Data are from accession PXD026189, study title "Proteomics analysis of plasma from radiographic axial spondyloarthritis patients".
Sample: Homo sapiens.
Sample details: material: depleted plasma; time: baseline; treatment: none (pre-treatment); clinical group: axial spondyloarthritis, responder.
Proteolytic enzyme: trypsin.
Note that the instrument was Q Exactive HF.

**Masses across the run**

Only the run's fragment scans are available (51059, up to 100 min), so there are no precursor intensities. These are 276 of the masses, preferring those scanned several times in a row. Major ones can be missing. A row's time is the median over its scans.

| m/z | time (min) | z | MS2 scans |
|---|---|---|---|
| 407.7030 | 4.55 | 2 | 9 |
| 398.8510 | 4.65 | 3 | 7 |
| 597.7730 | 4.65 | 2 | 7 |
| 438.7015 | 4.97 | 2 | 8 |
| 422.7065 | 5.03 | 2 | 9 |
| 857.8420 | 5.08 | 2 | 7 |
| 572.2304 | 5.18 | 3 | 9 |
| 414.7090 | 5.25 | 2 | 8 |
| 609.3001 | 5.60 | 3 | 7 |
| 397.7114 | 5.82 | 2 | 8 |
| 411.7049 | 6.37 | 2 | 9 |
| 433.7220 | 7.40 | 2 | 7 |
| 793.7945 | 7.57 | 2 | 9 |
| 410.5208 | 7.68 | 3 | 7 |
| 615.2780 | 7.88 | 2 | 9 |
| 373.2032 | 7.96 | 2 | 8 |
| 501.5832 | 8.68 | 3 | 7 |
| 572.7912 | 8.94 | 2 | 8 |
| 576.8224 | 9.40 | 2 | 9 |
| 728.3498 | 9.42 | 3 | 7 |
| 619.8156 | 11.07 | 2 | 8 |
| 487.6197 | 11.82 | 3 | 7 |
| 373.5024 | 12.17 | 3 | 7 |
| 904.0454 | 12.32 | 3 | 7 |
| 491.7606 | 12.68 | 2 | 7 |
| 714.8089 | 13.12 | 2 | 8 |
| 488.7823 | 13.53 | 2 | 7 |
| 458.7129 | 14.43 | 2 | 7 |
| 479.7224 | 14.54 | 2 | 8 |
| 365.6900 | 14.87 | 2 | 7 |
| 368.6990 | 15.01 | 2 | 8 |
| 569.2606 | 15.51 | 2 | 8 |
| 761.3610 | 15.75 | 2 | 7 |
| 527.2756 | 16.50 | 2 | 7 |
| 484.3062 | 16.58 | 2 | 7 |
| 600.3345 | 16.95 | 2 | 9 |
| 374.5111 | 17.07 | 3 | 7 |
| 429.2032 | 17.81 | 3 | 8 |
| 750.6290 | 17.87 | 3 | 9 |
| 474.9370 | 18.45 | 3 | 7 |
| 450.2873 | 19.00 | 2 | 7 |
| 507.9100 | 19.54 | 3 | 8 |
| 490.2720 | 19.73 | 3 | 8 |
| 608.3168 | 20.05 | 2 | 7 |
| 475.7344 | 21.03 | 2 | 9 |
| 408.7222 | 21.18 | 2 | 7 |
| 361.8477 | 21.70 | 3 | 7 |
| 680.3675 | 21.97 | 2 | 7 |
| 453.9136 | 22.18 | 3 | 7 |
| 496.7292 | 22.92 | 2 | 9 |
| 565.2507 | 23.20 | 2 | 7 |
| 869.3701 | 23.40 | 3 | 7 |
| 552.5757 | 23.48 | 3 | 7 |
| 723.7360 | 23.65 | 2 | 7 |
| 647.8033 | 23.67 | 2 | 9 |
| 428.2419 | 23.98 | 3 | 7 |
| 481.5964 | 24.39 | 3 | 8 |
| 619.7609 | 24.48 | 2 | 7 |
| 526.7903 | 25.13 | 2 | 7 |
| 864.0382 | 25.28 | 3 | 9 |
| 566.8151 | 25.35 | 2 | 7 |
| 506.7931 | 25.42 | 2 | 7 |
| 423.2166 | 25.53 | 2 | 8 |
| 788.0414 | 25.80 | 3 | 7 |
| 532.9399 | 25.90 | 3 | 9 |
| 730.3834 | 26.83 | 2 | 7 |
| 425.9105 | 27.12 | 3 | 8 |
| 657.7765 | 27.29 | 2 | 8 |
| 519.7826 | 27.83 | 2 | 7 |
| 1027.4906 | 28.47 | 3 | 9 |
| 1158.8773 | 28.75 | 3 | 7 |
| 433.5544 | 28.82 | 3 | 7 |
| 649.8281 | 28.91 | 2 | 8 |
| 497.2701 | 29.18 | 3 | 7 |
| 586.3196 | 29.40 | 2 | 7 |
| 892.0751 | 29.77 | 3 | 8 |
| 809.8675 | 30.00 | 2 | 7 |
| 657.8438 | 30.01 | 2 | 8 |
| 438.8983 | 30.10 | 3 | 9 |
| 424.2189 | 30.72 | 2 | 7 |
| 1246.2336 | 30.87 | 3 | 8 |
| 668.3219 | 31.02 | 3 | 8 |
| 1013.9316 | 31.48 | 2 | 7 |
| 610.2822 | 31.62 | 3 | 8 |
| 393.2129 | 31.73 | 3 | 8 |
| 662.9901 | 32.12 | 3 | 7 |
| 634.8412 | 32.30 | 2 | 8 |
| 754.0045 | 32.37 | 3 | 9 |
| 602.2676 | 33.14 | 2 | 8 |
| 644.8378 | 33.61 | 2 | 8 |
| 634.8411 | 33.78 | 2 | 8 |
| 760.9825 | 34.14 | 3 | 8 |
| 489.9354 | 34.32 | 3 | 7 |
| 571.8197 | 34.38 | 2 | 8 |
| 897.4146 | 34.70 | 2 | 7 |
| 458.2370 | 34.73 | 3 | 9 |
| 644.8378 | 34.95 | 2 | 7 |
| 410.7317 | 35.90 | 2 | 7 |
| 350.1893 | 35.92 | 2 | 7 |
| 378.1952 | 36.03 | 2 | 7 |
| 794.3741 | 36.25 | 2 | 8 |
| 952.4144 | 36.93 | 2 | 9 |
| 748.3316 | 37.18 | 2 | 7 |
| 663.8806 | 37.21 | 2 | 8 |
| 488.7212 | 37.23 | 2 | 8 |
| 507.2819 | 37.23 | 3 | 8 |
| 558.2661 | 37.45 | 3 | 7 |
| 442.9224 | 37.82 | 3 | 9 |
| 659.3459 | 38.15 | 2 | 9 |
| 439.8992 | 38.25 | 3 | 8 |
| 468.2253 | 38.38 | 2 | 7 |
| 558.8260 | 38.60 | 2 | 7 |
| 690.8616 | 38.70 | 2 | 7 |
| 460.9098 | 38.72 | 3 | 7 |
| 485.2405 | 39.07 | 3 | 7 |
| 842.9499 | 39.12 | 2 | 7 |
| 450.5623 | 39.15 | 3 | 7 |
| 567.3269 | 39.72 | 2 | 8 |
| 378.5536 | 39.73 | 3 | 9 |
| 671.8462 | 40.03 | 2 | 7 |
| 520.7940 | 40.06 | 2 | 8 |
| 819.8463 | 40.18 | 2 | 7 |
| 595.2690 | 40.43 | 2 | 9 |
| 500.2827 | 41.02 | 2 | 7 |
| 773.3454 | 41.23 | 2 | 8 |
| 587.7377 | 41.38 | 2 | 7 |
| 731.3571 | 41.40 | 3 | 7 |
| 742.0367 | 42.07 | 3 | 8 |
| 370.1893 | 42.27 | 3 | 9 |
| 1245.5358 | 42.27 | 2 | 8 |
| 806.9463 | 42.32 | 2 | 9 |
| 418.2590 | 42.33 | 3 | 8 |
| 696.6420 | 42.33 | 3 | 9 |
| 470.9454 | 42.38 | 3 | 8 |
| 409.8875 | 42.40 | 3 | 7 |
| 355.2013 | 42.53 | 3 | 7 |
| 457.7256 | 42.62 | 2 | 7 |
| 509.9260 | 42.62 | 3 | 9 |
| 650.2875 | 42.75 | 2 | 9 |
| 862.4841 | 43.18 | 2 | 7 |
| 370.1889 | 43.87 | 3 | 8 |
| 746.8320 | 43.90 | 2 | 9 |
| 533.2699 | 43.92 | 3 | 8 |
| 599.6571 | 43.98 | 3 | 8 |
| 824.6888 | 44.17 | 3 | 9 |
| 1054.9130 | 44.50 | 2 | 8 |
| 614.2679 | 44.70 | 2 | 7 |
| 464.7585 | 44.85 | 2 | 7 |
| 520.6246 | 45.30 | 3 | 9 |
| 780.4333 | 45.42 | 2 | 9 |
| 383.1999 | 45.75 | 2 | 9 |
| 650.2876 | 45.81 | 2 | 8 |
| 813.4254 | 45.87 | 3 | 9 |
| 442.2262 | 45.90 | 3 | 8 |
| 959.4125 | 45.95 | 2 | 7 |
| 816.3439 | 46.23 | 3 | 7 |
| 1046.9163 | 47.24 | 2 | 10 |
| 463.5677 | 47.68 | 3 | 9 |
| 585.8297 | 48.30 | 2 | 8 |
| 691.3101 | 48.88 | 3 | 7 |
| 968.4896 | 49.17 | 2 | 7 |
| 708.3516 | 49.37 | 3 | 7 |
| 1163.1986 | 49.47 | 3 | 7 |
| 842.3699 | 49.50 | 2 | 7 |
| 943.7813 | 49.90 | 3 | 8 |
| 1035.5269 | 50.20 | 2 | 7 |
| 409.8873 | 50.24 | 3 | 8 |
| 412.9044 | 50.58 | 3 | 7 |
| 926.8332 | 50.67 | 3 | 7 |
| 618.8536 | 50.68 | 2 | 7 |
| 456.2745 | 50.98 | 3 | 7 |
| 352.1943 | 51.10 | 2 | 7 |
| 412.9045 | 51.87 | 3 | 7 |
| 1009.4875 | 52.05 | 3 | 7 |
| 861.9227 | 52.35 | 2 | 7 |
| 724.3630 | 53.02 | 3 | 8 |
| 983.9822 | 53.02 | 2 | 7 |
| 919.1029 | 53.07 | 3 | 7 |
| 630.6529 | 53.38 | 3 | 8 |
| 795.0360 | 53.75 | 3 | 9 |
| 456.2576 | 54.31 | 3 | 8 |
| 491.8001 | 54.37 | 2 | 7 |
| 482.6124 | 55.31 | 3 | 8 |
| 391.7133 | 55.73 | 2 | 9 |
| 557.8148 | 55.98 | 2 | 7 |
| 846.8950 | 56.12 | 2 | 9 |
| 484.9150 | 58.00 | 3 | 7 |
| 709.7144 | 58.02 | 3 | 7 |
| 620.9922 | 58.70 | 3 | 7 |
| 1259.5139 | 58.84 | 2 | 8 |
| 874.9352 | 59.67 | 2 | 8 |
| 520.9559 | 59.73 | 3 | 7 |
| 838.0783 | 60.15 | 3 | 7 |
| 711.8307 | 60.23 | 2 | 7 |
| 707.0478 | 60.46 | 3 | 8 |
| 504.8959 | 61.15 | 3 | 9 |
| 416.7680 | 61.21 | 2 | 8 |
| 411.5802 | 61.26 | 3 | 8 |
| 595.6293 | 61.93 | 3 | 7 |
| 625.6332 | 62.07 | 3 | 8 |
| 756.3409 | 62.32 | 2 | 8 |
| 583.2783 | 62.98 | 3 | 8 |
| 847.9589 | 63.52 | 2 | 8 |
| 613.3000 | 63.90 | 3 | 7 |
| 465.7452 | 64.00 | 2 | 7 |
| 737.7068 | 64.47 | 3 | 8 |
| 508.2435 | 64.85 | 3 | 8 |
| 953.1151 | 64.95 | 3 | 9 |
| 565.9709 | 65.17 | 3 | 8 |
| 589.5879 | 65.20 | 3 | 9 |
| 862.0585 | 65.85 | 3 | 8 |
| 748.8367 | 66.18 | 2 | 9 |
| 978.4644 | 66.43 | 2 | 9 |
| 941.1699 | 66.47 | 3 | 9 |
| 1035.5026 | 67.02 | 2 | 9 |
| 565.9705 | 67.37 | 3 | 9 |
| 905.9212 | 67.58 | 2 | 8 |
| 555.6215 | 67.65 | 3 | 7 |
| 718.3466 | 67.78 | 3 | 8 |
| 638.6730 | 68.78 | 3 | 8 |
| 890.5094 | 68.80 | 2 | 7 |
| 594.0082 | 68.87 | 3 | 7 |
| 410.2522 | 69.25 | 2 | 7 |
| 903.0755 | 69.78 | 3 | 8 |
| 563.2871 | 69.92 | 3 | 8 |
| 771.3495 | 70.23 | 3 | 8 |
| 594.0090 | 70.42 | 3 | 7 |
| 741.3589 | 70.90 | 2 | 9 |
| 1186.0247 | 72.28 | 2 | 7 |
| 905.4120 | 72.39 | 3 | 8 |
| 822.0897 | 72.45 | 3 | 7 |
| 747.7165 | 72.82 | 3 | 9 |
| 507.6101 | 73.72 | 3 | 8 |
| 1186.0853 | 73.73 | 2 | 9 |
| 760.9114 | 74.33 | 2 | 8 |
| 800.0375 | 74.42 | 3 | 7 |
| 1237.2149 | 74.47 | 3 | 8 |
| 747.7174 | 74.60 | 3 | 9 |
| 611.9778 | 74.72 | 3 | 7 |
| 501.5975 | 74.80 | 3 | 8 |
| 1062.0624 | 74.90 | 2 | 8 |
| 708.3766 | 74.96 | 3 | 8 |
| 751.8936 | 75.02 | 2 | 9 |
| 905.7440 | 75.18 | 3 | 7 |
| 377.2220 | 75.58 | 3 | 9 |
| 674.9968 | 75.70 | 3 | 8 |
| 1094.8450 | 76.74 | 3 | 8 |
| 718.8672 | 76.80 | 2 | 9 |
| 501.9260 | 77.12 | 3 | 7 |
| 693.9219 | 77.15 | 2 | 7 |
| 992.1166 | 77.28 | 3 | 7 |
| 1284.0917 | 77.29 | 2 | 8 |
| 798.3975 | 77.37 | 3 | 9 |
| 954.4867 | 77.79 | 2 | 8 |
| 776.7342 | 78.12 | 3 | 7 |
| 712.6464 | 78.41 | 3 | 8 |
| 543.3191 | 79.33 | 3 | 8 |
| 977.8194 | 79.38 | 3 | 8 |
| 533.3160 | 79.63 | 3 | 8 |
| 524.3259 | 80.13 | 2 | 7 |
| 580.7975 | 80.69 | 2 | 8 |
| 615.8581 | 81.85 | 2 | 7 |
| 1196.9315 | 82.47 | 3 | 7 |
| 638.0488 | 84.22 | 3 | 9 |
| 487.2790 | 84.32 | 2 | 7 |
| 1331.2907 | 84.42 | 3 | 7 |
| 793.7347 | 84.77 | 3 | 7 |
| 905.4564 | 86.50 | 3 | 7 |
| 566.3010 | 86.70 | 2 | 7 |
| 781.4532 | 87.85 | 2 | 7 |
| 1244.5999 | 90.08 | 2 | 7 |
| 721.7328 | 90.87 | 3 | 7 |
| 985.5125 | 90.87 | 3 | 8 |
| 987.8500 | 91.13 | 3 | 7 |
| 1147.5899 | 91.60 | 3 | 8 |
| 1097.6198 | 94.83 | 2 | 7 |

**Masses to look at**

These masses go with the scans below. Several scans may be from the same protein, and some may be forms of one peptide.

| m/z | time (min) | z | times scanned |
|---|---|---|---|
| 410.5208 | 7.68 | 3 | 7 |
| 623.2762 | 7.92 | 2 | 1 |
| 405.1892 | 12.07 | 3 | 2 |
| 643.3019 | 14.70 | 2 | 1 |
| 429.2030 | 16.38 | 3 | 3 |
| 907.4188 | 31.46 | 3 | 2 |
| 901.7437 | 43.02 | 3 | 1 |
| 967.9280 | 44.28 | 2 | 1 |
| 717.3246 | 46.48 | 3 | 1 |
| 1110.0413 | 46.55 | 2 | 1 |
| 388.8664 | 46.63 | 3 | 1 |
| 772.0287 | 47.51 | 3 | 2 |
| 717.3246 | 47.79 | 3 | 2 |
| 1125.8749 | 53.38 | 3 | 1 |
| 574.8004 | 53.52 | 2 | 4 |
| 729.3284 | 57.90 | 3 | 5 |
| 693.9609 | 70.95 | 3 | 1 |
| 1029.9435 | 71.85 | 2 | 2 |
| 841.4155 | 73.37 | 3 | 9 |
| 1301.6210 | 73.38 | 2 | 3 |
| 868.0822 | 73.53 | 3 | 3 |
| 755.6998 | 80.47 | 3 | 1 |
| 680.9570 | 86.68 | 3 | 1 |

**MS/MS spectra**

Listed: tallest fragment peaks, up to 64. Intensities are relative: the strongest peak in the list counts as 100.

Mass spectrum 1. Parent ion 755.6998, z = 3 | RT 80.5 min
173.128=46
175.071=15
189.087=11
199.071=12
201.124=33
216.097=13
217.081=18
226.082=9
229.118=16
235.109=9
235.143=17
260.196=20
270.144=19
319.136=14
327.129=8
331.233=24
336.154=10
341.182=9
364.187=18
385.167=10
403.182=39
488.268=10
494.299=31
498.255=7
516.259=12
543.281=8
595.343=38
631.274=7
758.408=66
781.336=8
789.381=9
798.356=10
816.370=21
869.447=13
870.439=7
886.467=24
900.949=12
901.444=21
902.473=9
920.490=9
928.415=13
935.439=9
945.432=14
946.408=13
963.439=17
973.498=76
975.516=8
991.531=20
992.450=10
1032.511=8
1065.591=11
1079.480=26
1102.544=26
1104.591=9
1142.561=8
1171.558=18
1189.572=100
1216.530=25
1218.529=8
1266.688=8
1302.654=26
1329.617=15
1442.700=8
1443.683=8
Candidates, best first:
1. SSIDIENGFISESQYTYALK (0.99)
Peak annotations:
1189.57: y10
973.50: y8
758.41: y6
173.13: int SI-CO
403.18: b4
595.34: y5
201.12: int SI
494.30: y4
1102.54: y9
1302.65: y11
886.47: y7
331.23: y3
816.37: b8
260.20: y2
270.14: b3-H2O
217.08: int SE
1171.56: y10-H2O
963.44: b9
229.12: int ID
175.07: b2
945.43: b9-H2O
216.10: int SQ
869.45: y7-NH3
946.41: b9-NH3
199.07: int SE-H2O
189.09: int SE-CO
798.36: b8-H2O
385.17: b4-H2O
336.15: int TYA
235.11: int YA
498.26: b5-H2O

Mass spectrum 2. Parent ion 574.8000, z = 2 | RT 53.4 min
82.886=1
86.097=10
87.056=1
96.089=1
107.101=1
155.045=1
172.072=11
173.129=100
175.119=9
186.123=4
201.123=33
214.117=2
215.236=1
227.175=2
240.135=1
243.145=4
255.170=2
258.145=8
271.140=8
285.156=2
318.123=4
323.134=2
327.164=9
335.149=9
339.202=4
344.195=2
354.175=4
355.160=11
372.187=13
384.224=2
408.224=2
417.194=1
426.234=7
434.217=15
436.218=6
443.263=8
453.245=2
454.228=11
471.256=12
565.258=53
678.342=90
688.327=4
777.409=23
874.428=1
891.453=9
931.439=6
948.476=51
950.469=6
Candidates, best first:
1. SLGNVIMVC[+57.0215]R (0.99)
Peak annotations:
173.13: a2
678.34: y5
565.26: y4
948.48: y8
201.12: b2
777.41: y6
434.22: y3
372.19: b4
471.26: b5
454.23: b5-NH3
172.07: int GN
355.16: b4-NH3
86.10: imm. L/I
335.15: y2
891.45: y7
175.12: y1
271.14: int GNV
258.15: b3
443.26: a5
186.12: int NV-CO
318.12: y2-NH3
354.18: b4-H2O
453.25: b5-H2O
344.20: a4
384.22: int LGNV
285.16: int LGN
214.12: int NV
417.19: y3-NH3
240.14: b3-H2O
87.06: imm. N
874.43: y7-NH3

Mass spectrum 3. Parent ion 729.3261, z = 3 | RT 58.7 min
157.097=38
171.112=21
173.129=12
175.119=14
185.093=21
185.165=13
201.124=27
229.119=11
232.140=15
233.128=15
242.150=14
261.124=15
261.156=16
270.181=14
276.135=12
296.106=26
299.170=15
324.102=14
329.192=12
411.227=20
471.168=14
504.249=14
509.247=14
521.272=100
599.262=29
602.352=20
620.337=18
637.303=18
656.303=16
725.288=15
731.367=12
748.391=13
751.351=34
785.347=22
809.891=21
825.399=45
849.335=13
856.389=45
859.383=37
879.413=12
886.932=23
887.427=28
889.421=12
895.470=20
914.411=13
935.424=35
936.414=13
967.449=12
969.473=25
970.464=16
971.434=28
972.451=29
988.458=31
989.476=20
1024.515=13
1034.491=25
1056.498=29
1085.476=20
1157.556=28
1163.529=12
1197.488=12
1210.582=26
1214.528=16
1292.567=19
Candidates, best first:
1. KC[+57.0215]YFPYLENGYNQNYGR (0.90)
Peak annotations:
521.27: int FPYL
859.38: b6
751.35: y6
599.26: b4
971.43: y8
1085.48: y9
637.30: y5
1214.53: y10
232.14: y2
471.17: int C[+57.0215]YF
175.12: y1
509.25: y4
914.41: y7
1197.49: y10-NH3

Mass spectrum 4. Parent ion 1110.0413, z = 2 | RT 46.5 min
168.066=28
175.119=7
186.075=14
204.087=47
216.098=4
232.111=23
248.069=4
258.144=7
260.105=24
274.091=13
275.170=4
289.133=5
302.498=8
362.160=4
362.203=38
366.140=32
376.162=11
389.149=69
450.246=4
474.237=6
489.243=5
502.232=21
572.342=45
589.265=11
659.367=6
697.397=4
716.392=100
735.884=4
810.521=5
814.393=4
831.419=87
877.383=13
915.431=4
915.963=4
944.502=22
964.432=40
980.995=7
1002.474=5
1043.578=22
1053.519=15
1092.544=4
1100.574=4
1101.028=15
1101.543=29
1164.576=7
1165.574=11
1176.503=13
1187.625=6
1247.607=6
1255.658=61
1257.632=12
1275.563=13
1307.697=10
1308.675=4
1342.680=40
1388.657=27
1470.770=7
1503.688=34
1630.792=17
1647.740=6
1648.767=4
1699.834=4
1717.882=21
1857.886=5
Candidates, best first:
1. C[+57.0215]VEISC[+57.0215]KSPDVIN[+0.9840]GSPISQK (0.99)
Peak annotations:
716.39: y7
831.42: y8
389.15: b3
1255.66: y12
572.34: y5
964.43: b8
1342.68: y13
362.20: y3
1503.69: b13
1101.54: precursor-NH3++
1388.66: b12
260.11: b2
232.11: a2
1043.58: y10
944.50: y9
502.23: b4
1630.79: y15
1101.03: precursor-H2O++
877.38: b7
1275.56: b11
1176.50: b10
376.16: int SC[+57.0215]K
589.27: b5
258.14: y2-NH3
1470.77: y14
474.24: a4
1647.74: b15
659.37: y6
1857.89: b17
289.13: int C[+57.0215]K
1699.83: y16-H2O
915.96: y17++
275.17: y2
735.88: y14++
216.10: int SQ
248.07: int SC[+57.0215]
814.39: y8-NH3

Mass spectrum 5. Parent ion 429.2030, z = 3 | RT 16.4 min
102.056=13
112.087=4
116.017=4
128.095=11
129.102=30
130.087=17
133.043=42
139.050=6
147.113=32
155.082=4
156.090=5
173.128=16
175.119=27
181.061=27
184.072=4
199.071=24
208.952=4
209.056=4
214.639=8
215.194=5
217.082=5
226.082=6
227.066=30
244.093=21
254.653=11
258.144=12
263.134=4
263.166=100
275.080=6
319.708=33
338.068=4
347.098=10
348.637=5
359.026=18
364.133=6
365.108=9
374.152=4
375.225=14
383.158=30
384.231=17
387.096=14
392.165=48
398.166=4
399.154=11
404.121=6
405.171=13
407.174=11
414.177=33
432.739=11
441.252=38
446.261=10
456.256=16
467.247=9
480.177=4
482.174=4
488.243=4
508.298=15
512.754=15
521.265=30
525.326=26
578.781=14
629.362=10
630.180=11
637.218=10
Candidates, best first:
1. EDC[+57.0215]NELPPRR (0.99)
Peak annotations:
263.17: y4++
133.04: imm. C(cam)
441.25: y7++
319.71: y5++
227.07: b2-H2O
521.27: y8++
175.12: y1
525.33: y4
244.09: int NE
384.23: y6++
508.30: y4-NH3
512.75: y8-NH3++
578.78: y9++
375.23: y6-H2O++
387.10: b3-H2O
102.06: a1
432.74: y7-NH3++
630.18: b5-H2O
254.65: y4-NH3++
214.64: y3++
404.12: int C[+57.0215]NE
275.08: int C[+57.0215]N
226.08: int NE-H2O
217.08: a2
112.09: imm. R-NH3

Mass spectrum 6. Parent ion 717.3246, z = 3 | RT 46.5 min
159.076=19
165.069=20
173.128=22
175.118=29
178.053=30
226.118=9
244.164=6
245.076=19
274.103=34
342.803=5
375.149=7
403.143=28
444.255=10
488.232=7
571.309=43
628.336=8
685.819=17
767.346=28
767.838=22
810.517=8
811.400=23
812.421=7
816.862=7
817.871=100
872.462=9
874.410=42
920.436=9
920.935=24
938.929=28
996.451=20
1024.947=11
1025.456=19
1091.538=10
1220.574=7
Candidates, best first:
1. TGDEITYQC[+57.0215]RN[+0.9840]GFYPATR (0.90)
2. TGDEITYQ[+0.9840]C[+57.0215]RNGFYPATR (0.05)
Too few site-determining ions to place the modification firmly.
Peak annotations for the first candidate:
817.87: y13++
874.41: y14++
274.10: b3
175.12: y1
403.14: b4
938.93: y15++
767.35: y12++
811.40: y7
996.45: y16++
245.08: int DE
159.08: b2
1025.46: y17++ isotope
685.82: y11++
1024.95: y17++
444.26: y4
375.15: a4

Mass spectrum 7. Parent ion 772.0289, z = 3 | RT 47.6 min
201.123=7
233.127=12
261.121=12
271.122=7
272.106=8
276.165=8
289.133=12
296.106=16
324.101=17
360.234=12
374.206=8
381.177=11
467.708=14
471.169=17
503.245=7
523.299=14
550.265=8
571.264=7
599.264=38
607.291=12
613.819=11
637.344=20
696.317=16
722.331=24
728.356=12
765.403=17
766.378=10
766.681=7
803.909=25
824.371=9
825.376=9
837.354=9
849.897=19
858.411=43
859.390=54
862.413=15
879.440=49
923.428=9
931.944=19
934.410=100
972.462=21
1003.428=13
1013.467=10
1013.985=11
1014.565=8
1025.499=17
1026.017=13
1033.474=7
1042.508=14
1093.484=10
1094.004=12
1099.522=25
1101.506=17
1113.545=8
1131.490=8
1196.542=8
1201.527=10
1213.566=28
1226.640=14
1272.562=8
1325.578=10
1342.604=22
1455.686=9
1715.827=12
Against scan 3, this peptide measures about 128.11 Da heavier. Recurring here: that scan's b4 and b6. Shifted by that mass: that scan's y4 to 637.34 (y5 here), y5 to 765.40 (y6 here), y6 to 879.44 (y7 here), y7 to 1042.51 (y8 here), y8 to 1099.52 (y9 here).
Candidates, best first:
1. KC[+57.0215]YFPYLENGYNQNYGRK (0.99)
Peak annotations:
859.39: b6
879.44: y7
858.41: y14++
599.26: b4
1213.57: y10
1099.52: y9
1342.60: y11
972.46: b7
637.34: y5
849.90: y14-NH3++
931.94: y15++
1025.50: y8-NH3
1101.51: b8
765.40: y6
471.17: int C[+57.0215]YF
324.10: int C[+57.0215]Y
696.32: b5
296.11: int C[+57.0215]Y-CO
862.41: y7-NH3
523.30: y4
1042.51: y8
289.13: b2
360.23: y3
233.13: int PY-CO
1715.83: y14
728.36: y12++
261.12: int PY
607.29: y10++
1013.47: y16++
1325.58: y11-NH3
1093.48: y17++
1455.69: y12
923.43: y15-NH3++
550.27: y9++
1272.56: b10
374.21: int PYL
272.11: b2-NH3
1196.54: y10-NH3
271.12: b2-H2O

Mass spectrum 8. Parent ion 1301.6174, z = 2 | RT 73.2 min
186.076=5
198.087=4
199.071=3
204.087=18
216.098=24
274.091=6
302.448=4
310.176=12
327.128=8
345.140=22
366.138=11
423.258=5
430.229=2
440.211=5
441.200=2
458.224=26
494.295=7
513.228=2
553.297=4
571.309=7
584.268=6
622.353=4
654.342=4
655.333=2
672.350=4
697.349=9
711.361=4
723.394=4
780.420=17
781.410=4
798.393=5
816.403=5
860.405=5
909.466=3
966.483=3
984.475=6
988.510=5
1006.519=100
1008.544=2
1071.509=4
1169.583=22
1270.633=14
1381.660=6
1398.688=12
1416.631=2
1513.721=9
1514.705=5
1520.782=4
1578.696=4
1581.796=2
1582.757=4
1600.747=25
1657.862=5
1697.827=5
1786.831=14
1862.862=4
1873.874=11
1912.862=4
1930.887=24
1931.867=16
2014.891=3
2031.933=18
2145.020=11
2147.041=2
Candidates, best first:
1. NTEILTGSWSDQTYPEGTQAIYK (0.99)
Peak annotations:
1006.52: y9
458.22: b4
1600.75: y14
216.10: b2
1930.89: y17
1169.58: y10
345.14: b3
2031.93: y18
780.42: y7
1786.83: y15
1270.63: y11
310.18: y2
1398.69: y12
1873.87: y16
2145.02: y19
1513.72: y13
327.13: b3-H2O
571.31: b5
494.30: y4
584.27: int PEGTQA
984.48: b9-H2O
1381.66: y12-NH3
440.21: b4-H2O
798.39: b8-H2O
816.40: b8
988.51: y9-H2O
423.26: y3
622.35: y5
672.35: b6
1071.51: b10-H2O
1578.70: b14-H2O
553.30: b5-H2O
723.39: y6
711.36: b7-H2O
654.34: b6-H2O
198.09: b2-H2O
1582.76: y14-H2O
1912.86: y17-H2O
199.07: b2-NH3
909.47: y8
2014.89: y18-NH3
430.23: a4
513.23: int PEGTQ
655.33: b6-NH3
441.20: b4-NH3
1416.63: b13-NH3

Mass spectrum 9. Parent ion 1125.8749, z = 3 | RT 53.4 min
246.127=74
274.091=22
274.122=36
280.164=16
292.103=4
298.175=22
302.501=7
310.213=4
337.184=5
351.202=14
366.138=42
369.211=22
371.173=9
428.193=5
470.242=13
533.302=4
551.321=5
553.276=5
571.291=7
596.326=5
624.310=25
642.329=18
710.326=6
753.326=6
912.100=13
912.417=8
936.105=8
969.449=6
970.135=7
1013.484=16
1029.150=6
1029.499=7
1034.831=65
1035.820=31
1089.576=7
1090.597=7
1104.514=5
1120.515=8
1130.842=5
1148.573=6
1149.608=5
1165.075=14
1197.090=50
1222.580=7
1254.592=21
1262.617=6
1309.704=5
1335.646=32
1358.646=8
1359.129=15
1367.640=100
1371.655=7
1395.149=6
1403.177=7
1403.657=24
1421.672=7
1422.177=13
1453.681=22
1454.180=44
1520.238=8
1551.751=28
Candidates, best first:
1. C[+57.0215]LPVTAPEN[+0.9840]GKIVSSAM[+15.9949]EPDREYHFGQAVR (0.80)
2. another sequence or form (0.20)
Peak annotations:
1367.64: y24++
246.13: a2
1034.83: y28+++
1197.09: y21++
1454.18: y26++ isotope
274.12: b2
1335.65: y24-CH4SO++
1551.75: y28++
624.31: b6-H2O
1453.68: y26++
369.21: int PVTA
298.18: int PVT
1254.59: y22++
642.33: b6
280.16: int PVT-H2O
1359.13: y24-NH3++
470.24: b4
371.17: b3
1358.65: y24-H2O++
1403.18: y25++
571.29: b5
1262.62: y10
1104.51: y19++
553.28: b5-H2O
310.21: int LPV

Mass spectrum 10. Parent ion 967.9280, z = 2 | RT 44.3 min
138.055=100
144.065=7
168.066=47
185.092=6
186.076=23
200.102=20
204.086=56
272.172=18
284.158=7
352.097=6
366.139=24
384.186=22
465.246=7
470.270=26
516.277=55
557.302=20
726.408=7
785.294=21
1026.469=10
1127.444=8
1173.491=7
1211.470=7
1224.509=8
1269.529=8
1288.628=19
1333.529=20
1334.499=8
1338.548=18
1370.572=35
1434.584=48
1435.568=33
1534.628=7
Candidates, best first:
1. AQTTVTC[+57.0215]M[+15.9949]EN[-17.0265]GWSPTPR (0.70)
2. another sequence or form (0.30)
Peak annotations:
1434.58: y12
1370.57: y12-CH4SO
470.27: y4
384.19: b4-H2O
557.30: y5
200.10: b2
1333.53: y11
272.17: y2
1026.47: y9
1269.53: y11-CH4SO
1173.49: y10

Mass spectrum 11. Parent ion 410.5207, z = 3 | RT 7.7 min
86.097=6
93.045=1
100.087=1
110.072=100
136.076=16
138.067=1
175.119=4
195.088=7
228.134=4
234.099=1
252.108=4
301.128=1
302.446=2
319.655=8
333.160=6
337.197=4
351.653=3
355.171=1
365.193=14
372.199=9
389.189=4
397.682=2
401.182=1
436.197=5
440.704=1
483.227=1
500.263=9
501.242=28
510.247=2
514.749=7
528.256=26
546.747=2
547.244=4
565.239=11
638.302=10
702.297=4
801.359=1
Candidates, best first:
1. HGGLYHENM[+15.9949]R (0.99)
Peak annotations:
110.07: imm. H
501.24: y4-CH4SO
528.26: b5
136.08: imm. Y
365.19: b4
565.24: y4
638.30: y5-CH4SO
372.20: y3-CH4SO
500.26: a5
319.66: y5-CH4SO++
195.09: b2
514.75: y9-CH4SO++
333.16: b6++
86.10: imm. L/I
436.20: y3
337.20: a4
702.30: y5
252.11: b3
175.12: y1
389.19: precursor-CH4SO+++
228.13: int GGL
351.65: y5++
546.75: y9++
510.25: b5-H2O
397.68: b7++
234.10: b3-H2O
801.36: y6-CH4SO
301.13: int YH

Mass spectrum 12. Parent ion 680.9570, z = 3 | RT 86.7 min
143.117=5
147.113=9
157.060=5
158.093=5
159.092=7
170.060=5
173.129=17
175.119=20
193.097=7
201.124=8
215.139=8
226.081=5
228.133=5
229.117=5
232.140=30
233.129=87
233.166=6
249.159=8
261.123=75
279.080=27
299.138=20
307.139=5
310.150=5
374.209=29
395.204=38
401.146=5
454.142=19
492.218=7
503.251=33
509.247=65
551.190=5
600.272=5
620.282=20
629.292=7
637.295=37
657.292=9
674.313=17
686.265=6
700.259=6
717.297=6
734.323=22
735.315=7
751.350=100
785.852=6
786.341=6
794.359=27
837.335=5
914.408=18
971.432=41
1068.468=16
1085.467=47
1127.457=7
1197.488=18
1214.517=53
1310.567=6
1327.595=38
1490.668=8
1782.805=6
Relative to scan 3, the neutral mass is about 145.11 Da lighter. The peaks in common include that scan's y2, y4, y5, y6, y7, y8, y9 and y10.
Candidates, best first:
1. C[+39.9949]YFPYLENGYNQNYGR (0.70)
2. another sequence or form (0.30)
Peak annotations:
751.35: y6
233.13: int PY-CO
261.12: int PY
509.25: y4
1214.52: y10
1085.47: y9
971.43: y8
1327.60: y11
395.20: y3
637.30: y5
503.25: int PYLE
232.14: y2
374.21: int PYL
794.36: y13++
279.08: a2
734.32: y6-NH3
620.28: y5-NH3
175.12: y1
454.14: b3
1197.49: y10-NH3
914.41: y7
674.31: int PYLENG
1490.67: y12
492.22: y4-NH3
1127.46: b9
1310.57: y11-NH3
785.85: y13-NH3++
551.19: b4
158.09: y1-NH3

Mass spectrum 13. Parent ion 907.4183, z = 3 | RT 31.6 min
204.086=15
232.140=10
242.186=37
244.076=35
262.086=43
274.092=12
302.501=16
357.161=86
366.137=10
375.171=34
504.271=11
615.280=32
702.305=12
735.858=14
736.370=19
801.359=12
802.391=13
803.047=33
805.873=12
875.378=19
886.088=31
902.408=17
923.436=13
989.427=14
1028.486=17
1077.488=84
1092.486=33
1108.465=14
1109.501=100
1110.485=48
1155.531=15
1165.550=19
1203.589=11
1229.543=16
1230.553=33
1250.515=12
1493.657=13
Candidates, best first:
1. C[+57.0215]TLKPC[+57.0215]DYPDIKHGGLYHENM[+15.9949]R (0.90)
Peak annotations:
1109.50: y18++
357.16: b3-H2O
1077.49: y18-CH4SO++
262.09: b2
242.19: int LK
244.08: b2-H2O
375.17: b3
1092.49: y9
615.28: y10++
886.09: precursor-CH4SO+++
875.38: b7
1165.55: y10-CH4SO
1028.49: y9-CH4SO
1229.54: y10
735.86: y12++
923.44: y15++
702.31: y5
1250.52: b10
801.36: y6-CH4SO
805.87: b13-H2O++

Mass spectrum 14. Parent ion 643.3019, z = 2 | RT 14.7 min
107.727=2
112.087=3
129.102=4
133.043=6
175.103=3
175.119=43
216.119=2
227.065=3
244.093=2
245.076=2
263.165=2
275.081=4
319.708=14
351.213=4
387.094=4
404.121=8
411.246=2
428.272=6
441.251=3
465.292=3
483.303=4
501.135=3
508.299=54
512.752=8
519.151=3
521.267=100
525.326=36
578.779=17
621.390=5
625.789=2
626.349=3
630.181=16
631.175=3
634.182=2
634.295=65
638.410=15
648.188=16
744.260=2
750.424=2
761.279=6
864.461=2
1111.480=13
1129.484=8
The same neutral mass as scan 5, in a different charge state, but 2 min earlier. Recurring here: scan 5's y1, y4, y5++, y7++, y8++ and y9++.
Candidates, best first:
1. EDC[+57.0215]NELPPRR (0.99)
Peak annotations:
521.27: y8++
634.30: precursor-H2O++
508.30: y4-NH3
175.12: y1
525.33: y4
578.78: y9++
648.19: b5
630.18: b5-H2O
638.41: y5
319.71: y5++
1111.48: b9
512.75: y8-NH3++
404.12: int C[+57.0215]NE
761.28: b6
428.27: y3
133.04: imm. C(cam)
621.39: y5-NH3
387.09: b3-H2O
275.08: int C[+57.0215]N
351.21: int PPR
519.15: b4
441.25: y7++
112.09: imm. R-NH3
501.14: b4-H2O
227.07: b2-H2O
750.42: y6-NH3
244.09: int NE
744.26: b6-NH3
864.46: y7-NH3
411.25: y3-NH3
245.08: b2

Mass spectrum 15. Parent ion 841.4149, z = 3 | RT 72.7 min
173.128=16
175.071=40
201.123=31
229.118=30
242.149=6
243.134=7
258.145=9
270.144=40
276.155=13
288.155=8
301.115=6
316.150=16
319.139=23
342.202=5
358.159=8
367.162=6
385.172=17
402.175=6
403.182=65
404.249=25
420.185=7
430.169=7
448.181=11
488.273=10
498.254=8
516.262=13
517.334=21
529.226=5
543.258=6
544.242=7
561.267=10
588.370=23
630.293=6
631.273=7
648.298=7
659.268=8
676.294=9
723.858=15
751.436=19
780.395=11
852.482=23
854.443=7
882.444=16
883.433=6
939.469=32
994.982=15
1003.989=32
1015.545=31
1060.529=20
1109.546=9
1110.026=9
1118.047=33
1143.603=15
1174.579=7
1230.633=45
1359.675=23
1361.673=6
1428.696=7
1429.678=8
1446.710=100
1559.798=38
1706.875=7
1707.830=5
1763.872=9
Compared with scan 1, the neutral mass is about 257.15 Da heavier. Shared peaks include that scan's b2 and b4. Shifted by that mass: scan 1's y2 to 517.33 (y4 here), y3 to 588.37 (y5 here), y4 to 751.44 (y6 here), y5 to 852.48 (y7 here), y6 to 1015.55 (y8 here).
Candidates, best first:
1. SSIDIENGFISESQYTYALKEK (0.99)
Peak annotations:
1446.71: y12
403.18: b4
1230.63: y10
175.07: b2
270.14: b3-H2O
1559.80: y13
1118.05: y19++
939.47: y16++
1003.99: y17++
1015.55: y8
201.12: int SI
229.12: int ID
404.25: y3
588.37: y5
852.48: y7
319.14: int NGF
1359.68: y11
517.33: y4
1060.53: y18++
751.44: y6
385.17: b4-H2O
173.13: int SI-CO
882.44: y15++
316.15: int SID
723.86: y12++
1143.60: y9
994.98: y17-H2O++
276.16: y2
516.26: b5
448.18: int ENGF
780.40: y13++
488.27: a5
258.15: y2-H2O
1763.87: y15
358.16: int DIE
1429.68: y12-NH3
288.16: b3
498.25: b5-H2O
243.13: int IE
1706.88: y14
1428.70: y12-H2O
1174.58: y20++
301.12: int ENG
342.20: int IDI

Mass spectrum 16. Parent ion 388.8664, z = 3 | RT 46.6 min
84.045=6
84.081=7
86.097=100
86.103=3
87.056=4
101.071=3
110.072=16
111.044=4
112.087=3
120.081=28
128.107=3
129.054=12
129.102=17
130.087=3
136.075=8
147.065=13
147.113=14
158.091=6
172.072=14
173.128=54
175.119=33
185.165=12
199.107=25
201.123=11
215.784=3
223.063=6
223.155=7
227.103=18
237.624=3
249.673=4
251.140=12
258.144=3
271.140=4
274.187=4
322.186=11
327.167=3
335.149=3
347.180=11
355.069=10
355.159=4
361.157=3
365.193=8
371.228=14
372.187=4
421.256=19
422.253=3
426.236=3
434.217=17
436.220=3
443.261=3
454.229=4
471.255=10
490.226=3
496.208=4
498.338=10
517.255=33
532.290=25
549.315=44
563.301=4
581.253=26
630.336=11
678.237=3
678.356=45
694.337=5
Against scan 2, the neutral mass is about 15.99 Da heavier. Recurring here: scan 2's b2, b3, b4, b5, y1, y2 and y3. Moved by the same mass: scan 2's y4 to 581.25, y5 to 694.34.
Candidates, best first:
1. SLGNVIM[+15.9949]VC[+57.0215]R (0.99)
Peak annotations:
86.10: imm. L/I
173.13: a2
517.26: y4-CH4SO
175.12: y1
581.25: y4
434.22: y3
630.34: y5-CH4SO
201.12: b2
471.26: b5
158.09: y1-NH3
694.34: y5
87.06: imm. N
271.14: int GNV
372.19: b4
355.16: b4-NH3
454.23: y7++
443.26: a5
112.09: imm. R-NH3
258.14: b3
335.15: y2

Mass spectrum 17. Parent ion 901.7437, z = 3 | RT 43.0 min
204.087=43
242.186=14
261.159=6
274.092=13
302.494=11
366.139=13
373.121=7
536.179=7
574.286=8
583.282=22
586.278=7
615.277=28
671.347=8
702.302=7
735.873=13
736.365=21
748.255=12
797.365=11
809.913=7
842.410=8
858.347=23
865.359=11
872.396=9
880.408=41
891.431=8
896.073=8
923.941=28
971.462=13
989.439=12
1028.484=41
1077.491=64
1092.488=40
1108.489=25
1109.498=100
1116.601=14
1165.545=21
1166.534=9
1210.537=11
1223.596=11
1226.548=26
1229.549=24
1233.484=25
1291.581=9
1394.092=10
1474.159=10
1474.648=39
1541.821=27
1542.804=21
Candidates, best first:
1. C[+39.9949]TLKPC[+57.0215]DYPDIKHGGLYHENM[+15.9949]R (0.35)
2. another sequence or form (0.65)
Peak annotations:
1109.50: y18++
1077.49: y18-CH4SO++
1028.48: y9-CH4SO
880.41: precursor-CH4SO+++
1092.49: y9
1474.65: b12
615.28: y10++
1233.48: b10
1229.55: y10
858.35: b7
583.28: b5
1165.55: y10-CH4SO
735.87: y12++
971.46: y8-CH4SO
748.26: int PC[+57.0215]DYPD
797.37: b13-H2O++
865.36: y6
896.07: precursor-NH3+++
536.18: int PC[+57.0215]DY
702.30: y5

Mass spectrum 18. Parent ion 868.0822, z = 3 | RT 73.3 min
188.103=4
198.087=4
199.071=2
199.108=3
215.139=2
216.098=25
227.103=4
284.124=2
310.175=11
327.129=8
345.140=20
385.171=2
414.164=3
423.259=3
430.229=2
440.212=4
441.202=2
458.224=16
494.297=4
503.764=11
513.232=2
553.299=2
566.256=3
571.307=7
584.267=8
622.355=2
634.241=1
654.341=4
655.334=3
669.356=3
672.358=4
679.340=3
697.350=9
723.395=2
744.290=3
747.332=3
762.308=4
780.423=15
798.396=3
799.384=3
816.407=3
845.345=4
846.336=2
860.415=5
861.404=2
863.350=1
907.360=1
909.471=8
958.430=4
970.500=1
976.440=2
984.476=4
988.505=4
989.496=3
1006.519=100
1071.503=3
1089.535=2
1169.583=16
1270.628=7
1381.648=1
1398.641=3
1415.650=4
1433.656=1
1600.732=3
The same neutral mass as scan 8, in a different charge state and at about the same time. Shared peaks include scan 8's y5, y6, y7, y8, y9, y10, y11 and y14.
Candidates, best first:
1. NTEILTGSWSDQTYPEGTQAIYK (0.99)
Peak annotations:
1006.52: y9
216.10: b2
345.14: b3
458.22: b4
1169.58: y10
780.42: y7
503.76: y9++
310.18: y2
584.27: int PEGTQA
327.13: b3-H2O
909.47: y8
1270.63: y11
571.31: b5
988.51: y9-H2O
188.10: a2
672.36: b6
227.10: int PE
1415.65: b13-H2O
440.21: b4-H2O
494.30: y4
984.48: b9-H2O
654.34: b6-H2O
198.09: b2-H2O
199.11: int PE-CO
798.40: b8-H2O
816.41: b8
655.33: b6-NH3
1071.50: b10-H2O
989.50: y9-NH3
423.26: y3
799.38: b8-NH3
1600.73: y14
622.36: y5
215.14: int LT
199.07: b2-NH3
441.20: b4-NH3
385.17: int PEGT
553.30: b5-H2O
513.23: int PEGTQ
284.12: int PEG
723.40: y6
430.23: a4
1381.65: y12-NH3
1433.66: b13

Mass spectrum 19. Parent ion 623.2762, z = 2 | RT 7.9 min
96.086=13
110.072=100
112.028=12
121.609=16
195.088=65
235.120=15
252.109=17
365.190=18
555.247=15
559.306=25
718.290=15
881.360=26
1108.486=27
Against scan 11, this peptide measures about 16.00 Da heavier. Recurring here: scan 11's b2, b3 and b4. Shifted by that mass: scan 11's y5 to 718.29.
Candidates, best first:
1. HGGLYH[+15.9949]ENM[+15.9949]R (0.70)
2. another sequence or form (0.30)
Peak annotations:
110.07: imm. H
195.09: b2
1108.49: y9
881.36: y6
365.19: b4
252.11: b3
718.29: y5

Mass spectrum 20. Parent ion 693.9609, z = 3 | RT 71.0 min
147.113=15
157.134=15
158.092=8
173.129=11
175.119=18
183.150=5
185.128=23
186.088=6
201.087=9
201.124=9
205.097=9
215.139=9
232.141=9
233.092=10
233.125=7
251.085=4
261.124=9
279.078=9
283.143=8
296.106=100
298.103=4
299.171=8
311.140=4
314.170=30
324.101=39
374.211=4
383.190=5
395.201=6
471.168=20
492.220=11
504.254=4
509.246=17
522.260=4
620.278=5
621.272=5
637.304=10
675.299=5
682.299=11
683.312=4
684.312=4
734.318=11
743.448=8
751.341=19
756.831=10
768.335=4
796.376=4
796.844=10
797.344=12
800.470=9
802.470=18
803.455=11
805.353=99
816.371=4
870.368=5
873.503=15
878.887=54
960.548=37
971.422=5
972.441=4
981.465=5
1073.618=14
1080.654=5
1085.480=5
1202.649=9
Compared with scan 3, the neutral mass is about 106.10 Da lighter. Recurring here: that scan's y1, y2, y4, y5, y6, y8 and y9.
Candidates, best first:
1. C[+57.0215]YFPYLENGYNQNYGR, carrying a sodium ion in place of a proton (+21.982 Da) at an undetermined site (0.90)
Peak annotations:
296.11: a2
805.35: y13++
878.89: y14++
324.10: b2
471.17: b3
751.34: y6
175.12: y1
509.25: y4
797.34: y13-NH3++ isotope
492.22: y4-NH3
734.32: y6-NH3
756.83: y12++
637.30: y5
796.84: y13-NH3++
261.12: int PY
232.14: y2
158.09: y1-NH3
283.14: int YF-CO
395.20: y3
971.42: y8
620.28: y5-NH3
1085.48: y9
870.37: y14-NH3++
675.30: y11++
311.14: int YF

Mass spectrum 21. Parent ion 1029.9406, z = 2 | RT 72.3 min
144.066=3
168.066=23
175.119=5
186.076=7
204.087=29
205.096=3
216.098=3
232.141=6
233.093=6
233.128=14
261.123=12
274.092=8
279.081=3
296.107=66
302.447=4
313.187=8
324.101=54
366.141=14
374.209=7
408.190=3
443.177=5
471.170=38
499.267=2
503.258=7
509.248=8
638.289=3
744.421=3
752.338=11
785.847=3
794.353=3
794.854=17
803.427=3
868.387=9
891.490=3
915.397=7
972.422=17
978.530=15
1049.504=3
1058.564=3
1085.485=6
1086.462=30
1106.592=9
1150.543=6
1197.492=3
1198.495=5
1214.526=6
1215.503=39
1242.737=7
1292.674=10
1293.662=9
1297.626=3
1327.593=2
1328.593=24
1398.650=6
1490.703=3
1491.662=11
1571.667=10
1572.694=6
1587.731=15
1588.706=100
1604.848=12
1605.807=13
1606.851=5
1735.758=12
Compared with scan 20, this peptide measures about 20.99 Da lighter. Recurring here: that scan's b2, b3, y1, y2 and y4. Shifted by that mass, divided by the ion's charge: scan 20's y13++ to 794.85, y14++ to 868.39.
Candidates, best first:
1. C[+57.0215]YFPYLENGYNQ[+0.9840]NYGR (0.95)
Peak annotations:
1588.71: y13
296.11: a2
324.10: b2
1215.50: y10
471.17: b3
1086.46: y9
1328.59: y11
972.42: y8
794.85: y13++
233.13: int PY-CO
261.12: int PY
1735.76: y14
1491.66: y12
752.34: y6
1571.67: y13-NH3
868.39: y14++
509.25: y4
374.21: int PYL
915.40: y7
232.14: y2
175.12: y1
443.18: a3
1197.49: y10-H2O
408.19: int YFP
785.85: y13-H2O++
638.29: y5

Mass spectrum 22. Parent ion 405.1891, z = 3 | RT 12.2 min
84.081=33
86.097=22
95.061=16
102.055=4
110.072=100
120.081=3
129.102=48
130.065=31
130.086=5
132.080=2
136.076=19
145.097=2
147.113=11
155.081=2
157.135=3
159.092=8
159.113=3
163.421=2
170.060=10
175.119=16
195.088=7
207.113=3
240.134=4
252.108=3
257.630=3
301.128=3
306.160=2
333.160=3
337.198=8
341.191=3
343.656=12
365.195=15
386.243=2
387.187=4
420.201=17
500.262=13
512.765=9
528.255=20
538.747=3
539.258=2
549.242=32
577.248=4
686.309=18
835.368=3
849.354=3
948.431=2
Against scan 11, this peptide measures about 15.99 Da lighter. Shared peaks include that scan's b2, b3, b4, b5, b6++ and y1. Shifted by that mass, divided by the ion's charge: that scan's y3 to 420.20, y4 to 549.24, y5 to 686.31, y5++ to 343.66, y9++ to 538.75.
Candidates, best first:
1. HGGLYHENMR (0.99)
Peak annotations:
110.07: imm. H
549.24: y4
86.10: imm. L/I
528.26: b5
136.08: imm. Y
686.31: y5
420.20: y3
175.12: y1
365.20: b4
500.26: a5
343.66: y5++
337.20: a4
195.09: b2
102.06: imm. E
849.35: y6
333.16: b6++
538.75: y9++
252.11: b3
301.13: int YH
306.16: y2

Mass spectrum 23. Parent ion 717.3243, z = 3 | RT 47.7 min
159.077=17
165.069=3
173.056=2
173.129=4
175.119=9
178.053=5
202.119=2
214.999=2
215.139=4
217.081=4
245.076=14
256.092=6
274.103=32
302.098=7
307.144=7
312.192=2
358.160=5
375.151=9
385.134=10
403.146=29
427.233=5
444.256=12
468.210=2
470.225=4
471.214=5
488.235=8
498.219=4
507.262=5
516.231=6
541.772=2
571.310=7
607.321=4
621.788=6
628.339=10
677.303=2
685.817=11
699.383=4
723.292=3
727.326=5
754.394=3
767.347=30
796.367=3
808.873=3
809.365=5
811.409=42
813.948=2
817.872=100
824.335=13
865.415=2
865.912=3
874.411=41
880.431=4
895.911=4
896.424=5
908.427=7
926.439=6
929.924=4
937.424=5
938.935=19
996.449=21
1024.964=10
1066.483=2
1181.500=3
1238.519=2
The same precursor as scan 6. Recurring here: scan 6's y7, y11++, y12++, y13++, y14++, y15++, y16++ and y17++.
Candidates, best first:
1. TGDEITYQC[+57.0215]RN[+0.9840]GFYPATR (0.99)
Peak annotations:
817.87: y13++
811.41: y7
874.41: y14++
274.10: b3
767.35: y12++
403.15: b4
996.45: y16++
938.94: y15++
159.08: b2
245.08: int DE
444.26: y4
685.82: y11++
385.13: b4-H2O
1024.96: y17++
175.12: y1
375.15: a4
488.24: a5
302.10: int GDE
908.43: y8-H2O
256.09: b3-H2O
621.79: y10++
926.44: y8
516.23: b5
427.23: y4-NH3
809.37: y13-NH3++
358.16: int DEI
498.22: b5-H2O
215.14: int IT
217.08: int DE-CO
929.92: y15-H2O++
607.32: y5
754.39: y6
865.91: y14-H2O++ isotope
808.87: y13-H2O++
173.06: int GD
865.42: y14-H2O++
677.30: y11-NH3++
541.77: y9++

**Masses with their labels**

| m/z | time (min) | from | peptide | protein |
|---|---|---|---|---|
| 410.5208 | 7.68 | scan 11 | HGGLYHENM[+15.9949]R | CFH |
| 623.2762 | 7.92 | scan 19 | HGGLYH[+15.9949]ENM[+15.9949]R (uncertain) | CFH, if the peptide is right |
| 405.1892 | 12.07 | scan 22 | HGGLYHENMR | CFH |
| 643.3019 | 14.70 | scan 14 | EDC[+57.0215]NELPPRR | CFH |
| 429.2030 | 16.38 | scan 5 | EDC[+57.0215]NELPPRR | CFH |
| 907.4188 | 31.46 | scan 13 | C[+57.0215]TLKPC[+57.0215]DYPDIKHGGLYHENM[+15.9949]R | CFH |
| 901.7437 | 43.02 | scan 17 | C[+39.9949]TLKPC[+57.0215]DYPDIKHGGLYHENM[+15.9949]R (only a guess) | CFH, if the peptide is right |
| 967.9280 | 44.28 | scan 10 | AQTTVTC[+57.0215]M[+15.9949]EN[-17.0265]GWSPTPR (uncertain) | CFH, if the peptide is right |
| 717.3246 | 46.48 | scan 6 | TGDEITYQC[+57.0215]RN[+0.9840]GFYPATR (site uncertain) | CFH |
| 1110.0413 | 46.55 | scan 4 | C[+57.0215]VEISC[+57.0215]KSPDVIN[+0.9840]GSPISQK | CFH |
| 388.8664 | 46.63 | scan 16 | SLGNVIM[+15.9949]VC[+57.0215]R | CFH |
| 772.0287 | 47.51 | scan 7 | KC[+57.0215]YFPYLENGYNQNYGRK | CFH (or a close relative) |
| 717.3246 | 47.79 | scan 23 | TGDEITYQC[+57.0215]RN[+0.9840]GFYPATR | CFH |
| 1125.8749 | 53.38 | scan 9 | C[+57.0215]LPVTAPEN[+0.9840]GKIVSSAM[+15.9949]EPDREYHFGQAVR (uncertain) | CFH, if the peptide is right |
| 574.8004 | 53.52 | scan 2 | SLGNVIMVC[+57.0215]R | CFH |
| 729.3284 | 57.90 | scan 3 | KC[+57.0215]YFPYLENGYNQNYGR | CFH (or a close relative) |
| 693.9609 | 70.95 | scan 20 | C[+57.0215]YFPYLENGYNQNYGR and a sodium ion in place of a proton (+21.982 Da), position not fixed by the fragments | CFH (or a close relative) |
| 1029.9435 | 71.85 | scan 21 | C[+57.0215]YFPYLENGYNQ[+0.9840]NYGR | CFH (or a close relative) |
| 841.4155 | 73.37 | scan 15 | SSIDIENGFISESQYTYALKEK | CFH |
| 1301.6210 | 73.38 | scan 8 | NTEILTGSWSDQTYPEGTQAIYK | CFH |
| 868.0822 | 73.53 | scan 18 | NTEILTGSWSDQTYPEGTQAIYK | CFH |
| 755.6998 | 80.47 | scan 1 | SSIDIENGFISESQYTYALK | CFH |
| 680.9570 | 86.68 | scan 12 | C[+39.9949]YFPYLENGYNQNYGR (uncertain) | CFH (or a close relative), if the peptide is right |

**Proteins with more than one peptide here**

- Scans 1, 2, 3, 4, 5, 6, 7, 8, 11, 13, 14, 15, 16, 18, 20, 21, 22 and 23: 12 peptides of Complement factor H (CFH, P08603). These scans cover residues 19-51, 58-67, 205-224, 286-303, 320-341, 388-405 and 451-472 of its 1231 residues. 3 of the peptides could also come from a close relative. Scans 9, 10, 12, 17 and 19 may belong here too.